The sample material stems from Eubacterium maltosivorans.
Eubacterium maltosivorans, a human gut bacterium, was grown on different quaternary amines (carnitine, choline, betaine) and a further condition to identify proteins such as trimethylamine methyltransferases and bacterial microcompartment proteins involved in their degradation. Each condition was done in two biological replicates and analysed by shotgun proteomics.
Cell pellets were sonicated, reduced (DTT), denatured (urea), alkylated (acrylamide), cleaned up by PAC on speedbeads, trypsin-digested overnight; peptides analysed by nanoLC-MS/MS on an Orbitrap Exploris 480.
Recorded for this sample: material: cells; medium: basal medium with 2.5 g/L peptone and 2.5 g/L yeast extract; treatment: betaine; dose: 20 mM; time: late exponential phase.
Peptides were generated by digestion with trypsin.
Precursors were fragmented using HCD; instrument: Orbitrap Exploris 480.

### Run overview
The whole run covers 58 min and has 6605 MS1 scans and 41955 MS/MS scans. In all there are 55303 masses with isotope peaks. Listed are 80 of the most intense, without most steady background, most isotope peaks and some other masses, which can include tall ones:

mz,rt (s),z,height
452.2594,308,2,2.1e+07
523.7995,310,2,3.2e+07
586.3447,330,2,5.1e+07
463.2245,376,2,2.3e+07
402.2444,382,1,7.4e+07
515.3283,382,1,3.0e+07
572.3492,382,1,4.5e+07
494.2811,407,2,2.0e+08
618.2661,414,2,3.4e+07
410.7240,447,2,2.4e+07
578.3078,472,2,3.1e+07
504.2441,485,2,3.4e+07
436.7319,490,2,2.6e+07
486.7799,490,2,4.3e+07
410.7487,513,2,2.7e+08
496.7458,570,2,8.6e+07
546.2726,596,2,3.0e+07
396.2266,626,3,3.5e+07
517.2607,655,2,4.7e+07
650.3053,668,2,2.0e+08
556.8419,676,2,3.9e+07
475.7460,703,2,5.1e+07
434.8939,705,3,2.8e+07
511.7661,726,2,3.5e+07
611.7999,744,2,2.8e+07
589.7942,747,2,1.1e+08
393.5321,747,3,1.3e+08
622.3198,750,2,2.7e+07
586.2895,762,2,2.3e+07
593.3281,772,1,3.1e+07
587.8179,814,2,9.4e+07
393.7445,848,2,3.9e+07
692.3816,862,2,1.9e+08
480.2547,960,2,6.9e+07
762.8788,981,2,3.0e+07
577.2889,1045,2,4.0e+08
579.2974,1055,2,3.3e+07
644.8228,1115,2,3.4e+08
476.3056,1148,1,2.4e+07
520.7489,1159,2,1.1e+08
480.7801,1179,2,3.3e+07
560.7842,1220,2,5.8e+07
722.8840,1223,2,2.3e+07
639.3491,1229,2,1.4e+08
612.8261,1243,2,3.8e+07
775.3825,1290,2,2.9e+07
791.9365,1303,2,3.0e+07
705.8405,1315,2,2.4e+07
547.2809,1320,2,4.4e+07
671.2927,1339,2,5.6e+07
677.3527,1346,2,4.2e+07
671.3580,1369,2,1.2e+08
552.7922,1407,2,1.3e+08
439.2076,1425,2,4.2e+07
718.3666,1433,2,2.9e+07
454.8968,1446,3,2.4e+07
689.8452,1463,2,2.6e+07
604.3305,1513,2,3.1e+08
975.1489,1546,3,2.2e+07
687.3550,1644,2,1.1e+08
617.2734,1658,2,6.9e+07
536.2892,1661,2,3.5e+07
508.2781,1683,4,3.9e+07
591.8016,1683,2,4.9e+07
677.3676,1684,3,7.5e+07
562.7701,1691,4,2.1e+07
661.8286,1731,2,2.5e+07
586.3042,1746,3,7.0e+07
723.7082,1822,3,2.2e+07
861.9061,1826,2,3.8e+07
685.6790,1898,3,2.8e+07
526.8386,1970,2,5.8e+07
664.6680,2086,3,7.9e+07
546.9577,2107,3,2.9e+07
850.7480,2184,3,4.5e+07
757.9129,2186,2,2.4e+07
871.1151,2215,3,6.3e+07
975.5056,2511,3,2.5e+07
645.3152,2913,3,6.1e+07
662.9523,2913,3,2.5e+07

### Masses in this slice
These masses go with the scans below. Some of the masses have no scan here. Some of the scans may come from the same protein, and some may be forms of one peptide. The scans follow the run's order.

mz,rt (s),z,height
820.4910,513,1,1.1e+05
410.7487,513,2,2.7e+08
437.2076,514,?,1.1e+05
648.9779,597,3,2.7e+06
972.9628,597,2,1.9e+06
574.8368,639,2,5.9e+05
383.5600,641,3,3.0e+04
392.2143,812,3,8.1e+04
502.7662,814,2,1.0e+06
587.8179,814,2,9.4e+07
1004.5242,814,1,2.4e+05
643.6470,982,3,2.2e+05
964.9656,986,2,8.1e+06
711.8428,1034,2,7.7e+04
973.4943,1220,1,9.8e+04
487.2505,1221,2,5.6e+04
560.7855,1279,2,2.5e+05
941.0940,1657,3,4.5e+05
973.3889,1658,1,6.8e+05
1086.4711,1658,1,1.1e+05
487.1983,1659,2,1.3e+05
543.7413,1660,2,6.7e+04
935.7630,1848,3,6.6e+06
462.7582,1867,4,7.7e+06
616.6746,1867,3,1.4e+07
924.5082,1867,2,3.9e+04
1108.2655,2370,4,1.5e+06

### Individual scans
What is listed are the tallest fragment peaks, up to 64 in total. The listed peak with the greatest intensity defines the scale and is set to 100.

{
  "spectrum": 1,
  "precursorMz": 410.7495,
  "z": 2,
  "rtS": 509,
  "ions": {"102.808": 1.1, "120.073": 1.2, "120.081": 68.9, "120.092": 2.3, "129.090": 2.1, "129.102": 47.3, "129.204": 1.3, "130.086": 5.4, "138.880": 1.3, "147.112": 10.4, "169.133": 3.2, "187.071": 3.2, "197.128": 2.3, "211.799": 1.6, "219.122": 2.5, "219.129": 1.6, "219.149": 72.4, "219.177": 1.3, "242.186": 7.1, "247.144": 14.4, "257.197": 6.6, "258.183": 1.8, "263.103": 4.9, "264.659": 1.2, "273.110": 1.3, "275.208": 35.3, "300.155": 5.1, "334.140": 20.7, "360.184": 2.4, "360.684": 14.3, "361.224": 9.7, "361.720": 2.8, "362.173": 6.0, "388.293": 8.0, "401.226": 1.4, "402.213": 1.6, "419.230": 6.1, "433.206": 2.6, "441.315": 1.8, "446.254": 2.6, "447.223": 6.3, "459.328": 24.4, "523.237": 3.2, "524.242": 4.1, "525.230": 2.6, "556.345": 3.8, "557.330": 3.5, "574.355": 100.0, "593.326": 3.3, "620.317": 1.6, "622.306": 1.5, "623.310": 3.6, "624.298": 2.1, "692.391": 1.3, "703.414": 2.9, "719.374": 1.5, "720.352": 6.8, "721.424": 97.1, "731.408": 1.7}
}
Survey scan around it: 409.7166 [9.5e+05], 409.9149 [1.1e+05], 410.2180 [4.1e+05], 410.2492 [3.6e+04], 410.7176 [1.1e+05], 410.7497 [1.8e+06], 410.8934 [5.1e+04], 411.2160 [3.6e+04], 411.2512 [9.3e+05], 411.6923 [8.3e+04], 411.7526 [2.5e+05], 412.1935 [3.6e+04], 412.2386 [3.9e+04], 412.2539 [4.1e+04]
Match: VFDAIKK
Probability correct: 99%
From: Trimethylamine methyltransferase (CPZ25_013865, A0A4P9C9U6)
Assigned peaks: 120.081 [immonium F], 129.102 [y1-H2O], 130.086 [y1-NH3], 147.112 [y1], 187.071 [internal-DA], 219.149 [a2], 242.186 [internal-IK], 247.144 [b2], 257.197 [y2-H2O], 258.183 [y2-NH3], 263.103 [internal-FD], 275.208 [y2], 300.155 [internal-DAI], 334.140 [internal-FDA], 362.173 [b3], 388.293 [y3], 433.206 [b4], 441.315 [y4-H2O], 447.223 [internal-FDAI], 459.328 [y4], 556.345 [y5-H2O], 557.330 [y5-NH3], 574.355 [y5], 703.414 [y6-H2O], 721.424 [y6]

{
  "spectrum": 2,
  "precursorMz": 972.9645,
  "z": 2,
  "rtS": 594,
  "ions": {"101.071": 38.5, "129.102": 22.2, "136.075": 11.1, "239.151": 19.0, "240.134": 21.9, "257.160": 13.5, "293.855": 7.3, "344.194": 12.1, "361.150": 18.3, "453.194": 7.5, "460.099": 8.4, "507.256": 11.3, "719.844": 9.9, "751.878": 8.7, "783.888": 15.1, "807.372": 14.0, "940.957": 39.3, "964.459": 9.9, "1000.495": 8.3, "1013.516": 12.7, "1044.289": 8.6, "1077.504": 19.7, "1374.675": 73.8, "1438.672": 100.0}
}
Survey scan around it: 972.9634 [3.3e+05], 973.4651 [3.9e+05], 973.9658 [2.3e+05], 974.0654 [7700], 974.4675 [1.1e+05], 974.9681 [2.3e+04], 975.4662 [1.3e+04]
Match: YSQKPTYGNVANSM[+15.9949]NVR
Probability correct: 90%
From: Trimethylamine methyltransferase (CPZ25_013865, A0A4P9C9U6)
Assigned peaks: 101.071 [immonium Q], 136.075 [immonium Y], 257.160 [y2-NH3], 344.194 [internal-SQK], 361.150 [b3-H2O], 507.256 [b4], 719.844 [y13++], 783.888 [y14++], 807.372 [y7], 964.459 [prec-NH3++], 1013.516 [y10-CH4SO], 1077.504 [y10], 1374.675 [y13-CH4SO], 1438.672 [y13]

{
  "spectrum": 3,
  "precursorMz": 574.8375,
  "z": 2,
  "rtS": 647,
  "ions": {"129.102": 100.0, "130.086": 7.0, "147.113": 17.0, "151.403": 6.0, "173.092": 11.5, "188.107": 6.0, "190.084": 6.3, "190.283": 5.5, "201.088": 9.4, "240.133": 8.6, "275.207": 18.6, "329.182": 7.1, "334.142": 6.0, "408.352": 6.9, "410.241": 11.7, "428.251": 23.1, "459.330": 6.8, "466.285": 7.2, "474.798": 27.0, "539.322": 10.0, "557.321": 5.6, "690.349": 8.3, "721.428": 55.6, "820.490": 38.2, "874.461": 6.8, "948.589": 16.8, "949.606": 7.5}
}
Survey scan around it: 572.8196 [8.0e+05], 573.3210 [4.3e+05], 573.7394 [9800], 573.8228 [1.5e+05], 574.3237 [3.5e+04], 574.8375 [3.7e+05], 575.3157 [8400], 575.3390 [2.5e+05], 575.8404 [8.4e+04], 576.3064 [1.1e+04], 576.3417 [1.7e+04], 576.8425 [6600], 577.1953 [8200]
Relative to scan 1, this peptide measures about 328.18 Da heavier. Shared peaks include scan 1's y1, y2, y4 and y6. Moved by the same mass: scan 1's b3 to 690.349 (b6 here).
Match: AEKVFDAIKK
Probability correct: 99%
From: Trimethylamine methyltransferase (CPZ25_013865, A0A4P9C9U6)
Assigned peaks: 129.102 [y1-H2O], 130.086 [y1-NH3], 147.113 [y1], 173.092 [a2], 201.088 [b2], 275.207 [y2], 329.182 [b3], 334.142 [internal-FDA], 410.241 [b4-H2O], 428.251 [b4], 459.330 [y4], 466.285 [y8-NH3++], 474.798 [y8++], 539.322 [y9++], 557.321 [y5-NH3], 690.349 [b6], 721.428 [y6], 820.490 [y7], 874.461 [b8], 948.589 [y8]

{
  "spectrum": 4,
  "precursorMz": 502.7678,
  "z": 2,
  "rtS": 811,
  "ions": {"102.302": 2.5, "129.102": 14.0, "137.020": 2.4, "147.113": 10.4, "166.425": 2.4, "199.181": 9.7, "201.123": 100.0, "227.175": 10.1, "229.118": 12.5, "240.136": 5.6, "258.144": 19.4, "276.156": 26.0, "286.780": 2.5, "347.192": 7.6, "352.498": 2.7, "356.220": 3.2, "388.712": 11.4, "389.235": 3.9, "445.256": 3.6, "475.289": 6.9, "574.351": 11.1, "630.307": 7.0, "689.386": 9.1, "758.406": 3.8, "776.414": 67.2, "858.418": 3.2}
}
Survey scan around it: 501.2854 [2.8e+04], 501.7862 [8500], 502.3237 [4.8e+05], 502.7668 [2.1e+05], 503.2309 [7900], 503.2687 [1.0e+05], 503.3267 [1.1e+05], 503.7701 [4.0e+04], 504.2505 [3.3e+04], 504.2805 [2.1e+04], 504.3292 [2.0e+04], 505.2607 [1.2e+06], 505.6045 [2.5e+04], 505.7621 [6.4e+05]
Match: DISDVKAEK
Probability correct: 99%
From: Trimethylamine methyltransferase (CPZ25_013865, A0A4P9C9U6)
Assigned peaks: 129.102 [y1-H2O], 147.113 [y1], 201.123 [a2], 229.118 [b2], 258.144 [y2-H2O], 276.156 [y2], 347.192 [y3], 388.712 [y7++], 445.256 [y8++], 475.289 [y4], 574.351 [y5], 689.386 [y6], 758.406 [y7-H2O], 776.414 [y7], 858.418 [b8]

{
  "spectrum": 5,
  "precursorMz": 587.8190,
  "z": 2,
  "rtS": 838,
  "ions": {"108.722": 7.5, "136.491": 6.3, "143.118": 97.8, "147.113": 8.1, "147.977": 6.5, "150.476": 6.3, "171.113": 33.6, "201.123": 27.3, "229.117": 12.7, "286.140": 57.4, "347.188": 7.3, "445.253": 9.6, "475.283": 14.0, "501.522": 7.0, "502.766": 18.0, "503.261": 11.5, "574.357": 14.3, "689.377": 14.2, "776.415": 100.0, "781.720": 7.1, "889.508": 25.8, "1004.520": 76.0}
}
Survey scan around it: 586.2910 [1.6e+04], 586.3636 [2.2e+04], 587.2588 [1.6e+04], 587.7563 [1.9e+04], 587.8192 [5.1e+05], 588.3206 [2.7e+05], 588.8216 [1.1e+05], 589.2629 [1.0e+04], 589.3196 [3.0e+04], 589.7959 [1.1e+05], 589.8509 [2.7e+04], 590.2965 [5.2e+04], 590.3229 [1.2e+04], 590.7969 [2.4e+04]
Against scan 4, this peptide measures about 170.10 Da heavier. The two peak together, so the shorter may have broken off the longer in the ion source. Recurring here: scan 4's y1, y3, y4, y5, y6, y7 and y8++.
Match: GIDISDVKAEK
Probability correct: 99%
From: Trimethylamine methyltransferase (CPZ25_013865, A0A4P9C9U6)
Assigned peaks: 143.118 [a2], 147.113 [y1], 171.113 [b2], 201.123 [internal-IS], 229.117 [internal-ID], 286.140 [b3], 347.188 [y3], 445.253 [y8++], 475.283 [y4], 502.766 [y9++], 574.357 [y5], 689.377 [y6], 776.415 [y7], 889.508 [y8], 1004.520 [y9]

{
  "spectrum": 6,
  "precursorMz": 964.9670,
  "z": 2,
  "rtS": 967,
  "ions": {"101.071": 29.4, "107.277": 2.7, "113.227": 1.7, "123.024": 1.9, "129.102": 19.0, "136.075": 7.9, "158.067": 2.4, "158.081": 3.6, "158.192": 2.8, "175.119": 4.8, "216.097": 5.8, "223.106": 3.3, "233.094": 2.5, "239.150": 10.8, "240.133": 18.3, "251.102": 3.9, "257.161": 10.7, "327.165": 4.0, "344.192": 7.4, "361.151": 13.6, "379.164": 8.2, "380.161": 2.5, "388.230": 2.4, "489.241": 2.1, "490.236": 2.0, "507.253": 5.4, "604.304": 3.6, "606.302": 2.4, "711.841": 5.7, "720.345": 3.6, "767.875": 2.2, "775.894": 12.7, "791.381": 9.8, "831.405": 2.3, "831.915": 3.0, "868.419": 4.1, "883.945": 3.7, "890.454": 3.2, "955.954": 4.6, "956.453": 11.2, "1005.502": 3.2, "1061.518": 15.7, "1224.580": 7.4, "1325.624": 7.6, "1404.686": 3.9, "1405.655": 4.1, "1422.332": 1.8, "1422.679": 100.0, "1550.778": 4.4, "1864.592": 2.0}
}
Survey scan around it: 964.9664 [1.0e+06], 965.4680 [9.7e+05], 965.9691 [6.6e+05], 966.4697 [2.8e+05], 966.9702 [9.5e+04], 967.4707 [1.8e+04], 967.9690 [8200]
Compared with scan 2, the neutral mass is about 16.00 Da lighter. The peaks in common include scan 2's b4. Shifted by that mass, divided by the ion's charge: scan 2's y7 to 791.381, y10 to 1061.518, y13 to 1422.679, y13++ to 711.841, y14++ to 775.894.
Match: YSQKPTYGNVANSMNVR
Probability correct: 99%
From: Trimethylamine methyltransferase (CPZ25_013865, A0A4P9C9U6)
Assigned peaks: 101.071 [immonium Q], 136.075 [immonium Y], 175.119 [y1], 216.097 [internal-SQ], 223.106 [a2], 233.094 [b2-H2O], 251.102 [b2], 257.161 [y2-NH3], 344.192 [internal-SQK], 361.151 [b3-H2O], 379.164 [b3], 388.230 [y3], 489.241 [b4-H2O], 490.236 [b4-NH3], 507.253 [b4], 604.304 [b5], 606.302 [y5], 711.841 [y13++], 720.345 [y6], 775.894 [y14++], 791.381 [y7], 831.405 [y15-NH3++], 868.419 [b7], 890.454 [y8], 955.954 [prec-H2O++], 956.453 [prec-NH3++], 1061.518 [y10], 1224.580 [y11], 1325.624 [y12], 1404.686 [y13-H2O], 1405.655 [y13-NH3], 1422.679 [y13], 1550.778 [y14]

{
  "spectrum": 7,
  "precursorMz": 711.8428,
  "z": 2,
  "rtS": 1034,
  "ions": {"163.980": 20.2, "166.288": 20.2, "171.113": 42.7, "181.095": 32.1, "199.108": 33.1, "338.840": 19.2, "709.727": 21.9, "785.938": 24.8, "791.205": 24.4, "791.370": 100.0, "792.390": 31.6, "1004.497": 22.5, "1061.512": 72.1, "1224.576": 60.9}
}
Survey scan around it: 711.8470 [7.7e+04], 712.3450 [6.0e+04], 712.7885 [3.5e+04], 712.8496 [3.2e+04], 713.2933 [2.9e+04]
Match: PTYGNVANSMNVR
Probability correct: 90%
From: Trimethylamine methyltransferase (CPZ25_013865, A0A4P9C9U6)
Assigned peaks: 171.113 [a2], 181.095 [b2-H2O], 199.108 [b2], 1004.497 [y9], 1061.512 [y10], 1224.576 [y11]

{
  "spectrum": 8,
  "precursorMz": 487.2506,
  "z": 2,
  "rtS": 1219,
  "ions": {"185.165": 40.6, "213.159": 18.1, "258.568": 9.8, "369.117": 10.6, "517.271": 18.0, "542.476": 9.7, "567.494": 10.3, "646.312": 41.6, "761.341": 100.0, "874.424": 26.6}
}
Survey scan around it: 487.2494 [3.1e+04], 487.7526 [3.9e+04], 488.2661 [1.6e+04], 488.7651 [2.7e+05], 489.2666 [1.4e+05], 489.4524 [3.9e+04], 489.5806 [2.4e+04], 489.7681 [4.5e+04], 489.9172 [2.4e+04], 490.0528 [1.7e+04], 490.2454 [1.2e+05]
Match: VLDEEVNR
Probability correct: 99%
From: Trimethylamine methyltransferase (CPZ25_013865, A0A4P9C9U6)
Assigned peaks: 185.165 [a2], 213.159 [b2], 517.271 [y4], 646.312 [y5], 761.341 [y6], 874.424 [y7]

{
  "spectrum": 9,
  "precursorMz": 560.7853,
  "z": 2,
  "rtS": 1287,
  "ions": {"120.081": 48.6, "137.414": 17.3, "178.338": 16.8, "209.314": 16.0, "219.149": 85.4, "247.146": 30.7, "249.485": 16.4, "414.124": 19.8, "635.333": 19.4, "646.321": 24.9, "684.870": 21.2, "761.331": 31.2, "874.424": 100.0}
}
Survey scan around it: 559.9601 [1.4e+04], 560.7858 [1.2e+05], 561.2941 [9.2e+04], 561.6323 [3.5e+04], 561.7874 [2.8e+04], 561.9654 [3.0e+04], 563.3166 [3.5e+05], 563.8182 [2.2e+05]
Against scan 8, the neutral mass is about 147.07 Da heavier. Shared peaks include that scan's y5, y6 and y7.
Match: FVLDEEVNR
Probability correct: 90%
From: Trimethylamine methyltransferase (CPZ25_013865, A0A4P9C9U6)
Assigned peaks: 120.081 [immonium F], 219.149 [a2], 247.146 [b2], 646.321 [y5], 761.331 [y6], 874.424 [y7]

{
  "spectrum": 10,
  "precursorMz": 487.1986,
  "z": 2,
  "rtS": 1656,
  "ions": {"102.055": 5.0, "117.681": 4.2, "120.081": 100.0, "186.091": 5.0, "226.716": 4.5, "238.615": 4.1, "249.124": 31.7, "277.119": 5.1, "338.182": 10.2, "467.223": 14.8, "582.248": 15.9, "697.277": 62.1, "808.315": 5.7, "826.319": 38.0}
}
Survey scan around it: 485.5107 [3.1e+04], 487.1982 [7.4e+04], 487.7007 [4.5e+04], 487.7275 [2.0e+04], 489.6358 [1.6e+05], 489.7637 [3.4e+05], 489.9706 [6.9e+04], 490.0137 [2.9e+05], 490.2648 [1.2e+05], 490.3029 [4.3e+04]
Match: FEDDEYR
Probability correct: 99%
From: Trimethylamine methyltransferase (CPZ25_013865, A0A4P9C9U6)
Assigned peaks: 102.055 [immonium E], 120.081 [immonium F], 249.124 [a2], 277.119 [b2], 338.182 [y2], 467.223 [y3], 582.248 [y4], 697.277 [y5], 808.315 [y6-H2O], 826.319 [y6]

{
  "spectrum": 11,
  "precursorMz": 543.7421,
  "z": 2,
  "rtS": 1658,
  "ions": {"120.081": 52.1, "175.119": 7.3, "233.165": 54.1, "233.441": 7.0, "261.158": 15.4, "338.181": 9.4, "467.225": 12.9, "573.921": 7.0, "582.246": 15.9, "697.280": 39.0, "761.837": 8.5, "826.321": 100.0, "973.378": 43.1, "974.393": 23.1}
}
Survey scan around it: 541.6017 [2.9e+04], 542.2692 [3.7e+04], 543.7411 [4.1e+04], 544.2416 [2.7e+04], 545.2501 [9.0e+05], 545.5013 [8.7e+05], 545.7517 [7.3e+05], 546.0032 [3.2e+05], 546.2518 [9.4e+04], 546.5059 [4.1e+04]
Compared with scan 10, the neutral mass is about 113.09 Da heavier. The two peak together, so the shorter may have broken off the longer in the ion source. The peaks in common include that scan's y2, y3, y4, y5 and y6.
Match: LFEDDEYR
Probability correct: 99%
From: Trimethylamine methyltransferase (CPZ25_013865, A0A4P9C9U6)
Assigned peaks: 120.081 [immonium F], 175.119 [y1], 233.165 [a2], 261.158 [b2], 338.181 [y2], 467.225 [y3], 582.246 [y4], 697.280 [y5], 826.321 [y6], 973.378 [y7]

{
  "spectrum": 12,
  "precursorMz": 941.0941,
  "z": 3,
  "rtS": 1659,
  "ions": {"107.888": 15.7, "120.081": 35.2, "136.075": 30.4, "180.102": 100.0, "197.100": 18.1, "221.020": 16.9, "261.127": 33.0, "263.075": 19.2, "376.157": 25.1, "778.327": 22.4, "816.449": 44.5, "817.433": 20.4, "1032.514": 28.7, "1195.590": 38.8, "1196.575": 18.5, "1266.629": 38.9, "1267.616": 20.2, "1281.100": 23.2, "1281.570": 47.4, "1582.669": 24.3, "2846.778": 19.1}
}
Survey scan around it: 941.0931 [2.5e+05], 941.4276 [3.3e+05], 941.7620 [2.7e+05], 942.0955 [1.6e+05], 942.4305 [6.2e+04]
Match: LM[+15.9949]DTSDVTDFVNNSAYDTPDLDKTK
Probability correct: 90%
From: Trimethylamine methyltransferase (CPZ25_013865, A0A4P9C9U6)
Assigned peaks: 120.081 [immonium F], 136.075 [immonium Y], 261.127 [b2], 376.157 [b3], 778.327 [b7], 816.449 [y7], 1032.514 [y9], 1195.590 [y10], 1266.629 [y11], 1281.100 [y23++]

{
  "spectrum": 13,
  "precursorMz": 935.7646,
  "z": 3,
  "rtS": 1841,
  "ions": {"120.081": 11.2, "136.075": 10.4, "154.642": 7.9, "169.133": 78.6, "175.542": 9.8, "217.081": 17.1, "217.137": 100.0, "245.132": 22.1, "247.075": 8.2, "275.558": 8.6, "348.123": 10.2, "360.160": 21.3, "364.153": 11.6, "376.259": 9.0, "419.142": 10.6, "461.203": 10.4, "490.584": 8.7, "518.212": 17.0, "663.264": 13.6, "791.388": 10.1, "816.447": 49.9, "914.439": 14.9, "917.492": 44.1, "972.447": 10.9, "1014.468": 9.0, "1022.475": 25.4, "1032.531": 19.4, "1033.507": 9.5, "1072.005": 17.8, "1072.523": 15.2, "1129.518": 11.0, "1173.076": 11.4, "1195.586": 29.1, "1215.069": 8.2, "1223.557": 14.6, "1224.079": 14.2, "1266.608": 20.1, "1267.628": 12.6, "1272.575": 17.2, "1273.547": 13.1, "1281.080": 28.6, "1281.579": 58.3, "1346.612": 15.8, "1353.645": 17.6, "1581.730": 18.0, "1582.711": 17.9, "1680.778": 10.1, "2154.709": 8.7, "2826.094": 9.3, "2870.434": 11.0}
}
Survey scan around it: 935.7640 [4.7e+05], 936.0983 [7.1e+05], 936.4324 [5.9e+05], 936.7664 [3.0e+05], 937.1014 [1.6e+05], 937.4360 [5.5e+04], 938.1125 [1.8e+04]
Relative to scan 12, this peptide measures about 15.99 Da lighter. Recurring here: that scan's y7, y9, y10, y11 and y23++. Moved by the same mass: scan 12's b2 to 245.132, b3 to 360.160.
Match: LMDTSDVTDFVNNSAYDTPDLDKTK
Probability correct: 99%
From: Trimethylamine methyltransferase (CPZ25_013865, A0A4P9C9U6)
Assigned peaks: 120.081 [immonium F], 136.075 [immonium Y], 217.081 [internal-DT], 217.137 [a2], 245.132 [b2], 247.075 [internal-MD], 348.123 [internal-MDT], 360.160 [b3], 376.259 [y3], 419.142 [internal-DTSD], 461.203 [b4], 663.264 [b6], 791.388 [y14++], 816.447 [y7], 914.439 [y16++], 917.492 [y8], 1022.475 [y18++], 1032.531 [y9], 1072.005 [y19++], 1129.518 [y20++], 1195.586 [y10], 1215.069 [y22-NH3++], 1223.557 [y22++], 1266.608 [y11], 1272.575 [y23-NH3++], 1281.080 [y23++], 1281.579 [y23++ 13C], 1346.612 [y24++], 1353.645 [y12], 1581.730 [y14], 1680.778 [y15]

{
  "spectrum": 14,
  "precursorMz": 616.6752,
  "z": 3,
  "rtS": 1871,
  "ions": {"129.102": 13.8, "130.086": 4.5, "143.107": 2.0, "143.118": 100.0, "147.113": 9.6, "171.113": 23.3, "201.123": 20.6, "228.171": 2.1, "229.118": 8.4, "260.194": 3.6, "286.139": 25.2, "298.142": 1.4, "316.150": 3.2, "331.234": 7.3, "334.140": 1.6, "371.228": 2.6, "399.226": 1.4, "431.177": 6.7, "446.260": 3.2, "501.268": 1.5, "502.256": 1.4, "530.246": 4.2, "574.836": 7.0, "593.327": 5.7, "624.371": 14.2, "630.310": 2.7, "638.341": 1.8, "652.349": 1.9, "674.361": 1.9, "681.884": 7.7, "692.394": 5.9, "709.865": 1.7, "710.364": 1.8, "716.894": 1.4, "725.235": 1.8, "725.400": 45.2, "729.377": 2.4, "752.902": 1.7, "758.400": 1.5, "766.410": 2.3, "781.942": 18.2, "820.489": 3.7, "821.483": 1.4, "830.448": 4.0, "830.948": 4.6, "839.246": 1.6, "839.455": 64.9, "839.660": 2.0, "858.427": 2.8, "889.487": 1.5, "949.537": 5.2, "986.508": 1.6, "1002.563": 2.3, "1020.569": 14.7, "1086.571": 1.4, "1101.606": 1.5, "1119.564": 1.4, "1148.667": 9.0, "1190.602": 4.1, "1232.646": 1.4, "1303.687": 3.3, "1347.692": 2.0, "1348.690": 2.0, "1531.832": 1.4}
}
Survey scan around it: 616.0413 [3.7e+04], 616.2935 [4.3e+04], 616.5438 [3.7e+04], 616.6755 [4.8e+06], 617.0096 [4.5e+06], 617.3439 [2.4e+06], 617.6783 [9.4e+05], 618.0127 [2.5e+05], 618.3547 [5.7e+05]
Relative to scan 5, this peptide measures about 673.38 Da heavier. Shared peaks include scan 5's b2, b3 and y1. Moved by the same mass, divided by the ion's charge: scan 5's y3 to 1020.569 (y9 here), y4 to 1148.667 (y10 here), y8++ to 781.942 (y14++ here), y9++ to 839.455 (y15++ here).
Match: GIDISDVKAEKVFDAIK
Probability correct: 99%
From: Trimethylamine methyltransferase (CPZ25_013865, A0A4P9C9U6)
Assigned peaks: 129.102 [y1-H2O], 130.086 [y1-NH3], 143.118 [a2], 147.113 [y1], 171.113 [b2], 201.123 [internal-IS], 228.171 [internal-VK], 229.118 [internal-ID], 260.194 [y2], 286.139 [b3], 298.142 [internal-DIS-H2O], 316.150 [internal-DIS], 331.234 [y3], 334.140 [internal-FDA], 371.228 [a4], 399.226 [b4], 431.177 [internal-DISD], 446.260 [y4], 574.836 [y10++], 593.327 [y5], 624.371 [y11++], 681.884 [y12++], 692.394 [y6], 725.400 [y13++], 781.942 [y14++], 820.489 [y7], 830.448 [y15-H2O++], 830.948 [y15-NH3++], 839.455 [y15++], 949.537 [y8], 1002.563 [y9-H2O], 1020.569 [y9], 1148.667 [y10]

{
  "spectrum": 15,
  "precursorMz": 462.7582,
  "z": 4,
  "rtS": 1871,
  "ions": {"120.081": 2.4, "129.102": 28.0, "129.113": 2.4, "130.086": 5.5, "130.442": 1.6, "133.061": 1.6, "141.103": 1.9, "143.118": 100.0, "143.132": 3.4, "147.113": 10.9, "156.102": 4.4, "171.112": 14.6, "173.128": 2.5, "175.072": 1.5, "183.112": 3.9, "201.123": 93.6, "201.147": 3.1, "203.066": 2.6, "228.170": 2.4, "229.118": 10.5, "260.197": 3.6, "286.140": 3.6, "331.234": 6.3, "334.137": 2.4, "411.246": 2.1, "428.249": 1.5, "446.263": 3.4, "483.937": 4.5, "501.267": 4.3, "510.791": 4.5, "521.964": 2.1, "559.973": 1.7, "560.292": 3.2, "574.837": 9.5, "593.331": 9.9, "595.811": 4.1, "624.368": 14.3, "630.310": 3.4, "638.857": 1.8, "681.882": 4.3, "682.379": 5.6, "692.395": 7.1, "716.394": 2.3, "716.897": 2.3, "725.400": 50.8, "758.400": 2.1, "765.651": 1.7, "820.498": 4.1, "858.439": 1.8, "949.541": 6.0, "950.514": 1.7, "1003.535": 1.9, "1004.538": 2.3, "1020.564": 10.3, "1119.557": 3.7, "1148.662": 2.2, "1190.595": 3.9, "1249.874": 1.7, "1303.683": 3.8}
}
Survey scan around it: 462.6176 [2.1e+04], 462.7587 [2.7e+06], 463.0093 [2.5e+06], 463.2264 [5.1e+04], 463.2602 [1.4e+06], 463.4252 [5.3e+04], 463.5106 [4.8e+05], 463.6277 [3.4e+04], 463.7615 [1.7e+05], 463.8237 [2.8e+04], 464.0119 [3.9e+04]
Same neutral mass as scan 14, at another charge and at about the same time. Recurring here: scan 14's y7, y8, y9, y10, y10++, y11++, y12++ and y13++.
Match: GIDISDVKAEKVFDAIK
Probability correct: 99%
From: Trimethylamine methyltransferase (CPZ25_013865, A0A4P9C9U6)
Assigned peaks: 120.081 [immonium F], 129.102 [y1-H2O], 130.086 [y1-NH3], 143.118 [a2], 147.113 [y1], 171.112 [b2], 173.128 [internal-IS-CO], 175.072 [internal-SD-CO], 183.112 [internal-IS-H2O], 201.123 [internal-IS], 203.066 [internal-SD], 228.170 [internal-VK], 229.118 [internal-ID], 260.197 [y2], 286.140 [b3], 331.234 [y3], 334.137 [internal-FDA], 428.249 [y4-H2O], 446.263 [y4], 483.937 [y13+++], 510.791 [y9++], 559.973 [y15+++], 574.837 [y10++], 593.331 [y5], 624.368 [y11++], 681.882 [y12++], 682.379 [y12++ 13C], 692.395 [y6], 716.394 [y13-H2O++], 716.897 [y13-NH3++], 725.400 [y13++], 820.498 [y7], 949.541 [y8], 1003.535 [y9-NH3], 1004.538 [y9-NH3 13C], 1020.564 [y9], 1148.662 [y10]

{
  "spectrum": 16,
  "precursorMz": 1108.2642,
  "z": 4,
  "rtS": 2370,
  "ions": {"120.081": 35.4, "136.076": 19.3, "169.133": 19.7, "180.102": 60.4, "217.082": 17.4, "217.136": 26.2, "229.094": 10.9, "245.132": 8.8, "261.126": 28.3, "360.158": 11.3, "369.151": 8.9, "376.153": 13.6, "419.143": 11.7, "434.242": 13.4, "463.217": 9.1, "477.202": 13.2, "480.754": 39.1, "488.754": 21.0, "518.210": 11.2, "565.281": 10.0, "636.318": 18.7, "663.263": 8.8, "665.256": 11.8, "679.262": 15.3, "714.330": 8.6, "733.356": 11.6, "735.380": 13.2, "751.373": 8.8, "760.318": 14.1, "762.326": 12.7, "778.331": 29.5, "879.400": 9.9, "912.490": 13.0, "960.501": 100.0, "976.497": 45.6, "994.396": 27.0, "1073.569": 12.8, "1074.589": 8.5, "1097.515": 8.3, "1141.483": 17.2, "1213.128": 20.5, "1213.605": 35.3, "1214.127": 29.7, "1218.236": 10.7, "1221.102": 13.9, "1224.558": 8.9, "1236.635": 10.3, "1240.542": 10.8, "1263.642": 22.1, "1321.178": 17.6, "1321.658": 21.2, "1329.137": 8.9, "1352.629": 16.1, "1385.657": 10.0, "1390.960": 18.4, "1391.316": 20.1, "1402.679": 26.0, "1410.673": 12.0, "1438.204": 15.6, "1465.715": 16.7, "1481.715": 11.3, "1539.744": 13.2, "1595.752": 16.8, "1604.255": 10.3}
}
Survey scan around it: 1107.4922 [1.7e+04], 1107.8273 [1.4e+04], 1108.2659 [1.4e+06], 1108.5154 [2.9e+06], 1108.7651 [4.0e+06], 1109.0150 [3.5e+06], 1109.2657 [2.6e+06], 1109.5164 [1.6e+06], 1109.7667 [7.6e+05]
Against scan 12, this peptide measures about 1608.77 Da heavier. Recurring here: scan 12's b2, b3 and b7.
Match: LM[+15.9949]DTSDVTDFVNNSAYDTPDLDKTKEDFYLPQVAMC[+71.0371]LK
Probability correct: 85%
Competing matches: other, probability 15%
From: Trimethylamine methyltransferase (CPZ25_013865, A0A4P9C9U6)
Assigned peaks: 120.081 [immonium F], 136.076 [immonium Y], 217.082 [internal-DT], 229.094 [internal-NN], 261.126 [b2], 376.153 [b3], 419.143 [internal-DTSD], 434.242 [y3], 463.217 [internal-VTDF], 477.202 [b4], 480.754 [y8++], 565.281 [y4], 636.318 [y5], 679.262 [b6], 714.330 [b7-CH4SO], 735.380 [y6], 760.318 [b7-H2O], 778.331 [b7], 960.501 [y8], 994.396 [b9], 1073.569 [y9], 1141.483 [b10], 1213.128 [y20++], 1218.236 [y31+++], 1236.635 [y10], 1240.542 [b11], 1263.642 [y21++], 1390.960 [b36+++], 1402.679 [y23++], 1438.204 [y24++], 1481.715 [y25++], 1595.752 [y27++]

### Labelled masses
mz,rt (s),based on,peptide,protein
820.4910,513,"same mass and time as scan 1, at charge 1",VFDAIKK,Trimethylamine methyltransferase (A0A4P9C9U6)
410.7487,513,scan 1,VFDAIKK,Trimethylamine methyltransferase (A0A4P9C9U6)
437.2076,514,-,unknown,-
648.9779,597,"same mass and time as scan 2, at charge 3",YSQKPTYGNVANSM[+15.9949]NVR,Trimethylamine methyltransferase (A0A4P9C9U6)
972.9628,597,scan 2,YSQKPTYGNVANSM[+15.9949]NVR,Trimethylamine methyltransferase (A0A4P9C9U6)
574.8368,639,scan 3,AEKVFDAIKK,Trimethylamine methyltransferase (A0A4P9C9U6)
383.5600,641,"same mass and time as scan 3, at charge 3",AEKVFDAIKK,Trimethylamine methyltransferase (A0A4P9C9U6)
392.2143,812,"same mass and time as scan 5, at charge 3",GIDISDVKAEK,Trimethylamine methyltransferase (A0A4P9C9U6)
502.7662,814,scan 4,DISDVKAEK,Trimethylamine methyltransferase (A0A4P9C9U6)
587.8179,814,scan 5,GIDISDVKAEK,Trimethylamine methyltransferase (A0A4P9C9U6)
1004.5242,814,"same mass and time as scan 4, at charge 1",DISDVKAEK,Trimethylamine methyltransferase (A0A4P9C9U6)
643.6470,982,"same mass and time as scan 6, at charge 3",YSQKPTYGNVANSMNVR,Trimethylamine methyltransferase (A0A4P9C9U6)
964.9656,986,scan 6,YSQKPTYGNVANSMNVR,Trimethylamine methyltransferase (A0A4P9C9U6)
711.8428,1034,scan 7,PTYGNVANSMNVR,Trimethylamine methyltransferase (A0A4P9C9U6)
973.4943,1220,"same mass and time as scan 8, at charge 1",VLDEEVNR,Trimethylamine methyltransferase (A0A4P9C9U6)
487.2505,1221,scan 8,VLDEEVNR,Trimethylamine methyltransferase (A0A4P9C9U6)
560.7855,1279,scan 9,FVLDEEVNR,Trimethylamine methyltransferase (A0A4P9C9U6)
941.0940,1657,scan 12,LM[+15.9949]DTSDVTDFVNNSAYDTPDLDKTK,Trimethylamine methyltransferase (A0A4P9C9U6)
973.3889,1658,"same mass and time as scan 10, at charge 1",FEDDEYR,Trimethylamine methyltransferase (A0A4P9C9U6)
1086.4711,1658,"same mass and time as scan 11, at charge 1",LFEDDEYR,Trimethylamine methyltransferase (A0A4P9C9U6)
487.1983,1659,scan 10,FEDDEYR,Trimethylamine methyltransferase (A0A4P9C9U6)
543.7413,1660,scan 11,LFEDDEYR,Trimethylamine methyltransferase (A0A4P9C9U6)
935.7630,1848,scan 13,LMDTSDVTDFVNNSAYDTPDLDKTK,Trimethylamine methyltransferase (A0A4P9C9U6)
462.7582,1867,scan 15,GIDISDVKAEKVFDAIK,Trimethylamine methyltransferase (A0A4P9C9U6)
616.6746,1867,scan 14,GIDISDVKAEKVFDAIK,Trimethylamine methyltransferase (A0A4P9C9U6)
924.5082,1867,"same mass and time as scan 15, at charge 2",GIDISDVKAEKVFDAIK,Trimethylamine methyltransferase (A0A4P9C9U6)
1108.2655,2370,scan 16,LM[+15.9949]DTSDVTDFVNNSAYDTPDLDKTKEDFYLPQVAMC[+71.0371]LK,Trimethylamine methyltransferase (A0A4P9C9U6)

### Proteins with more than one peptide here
- Scans 1, 2, 3, 4, 5, 6, 7, 8, 9, 10, 11, 12, 13, 14, 15 and 16: 13 peptides of Trimethylamine methyltransferase (CPZ25_013865, A0A4P9C9U6). These scans cover residues 103-110, 123-177, 371-379 and 387-404 of its 485 residues.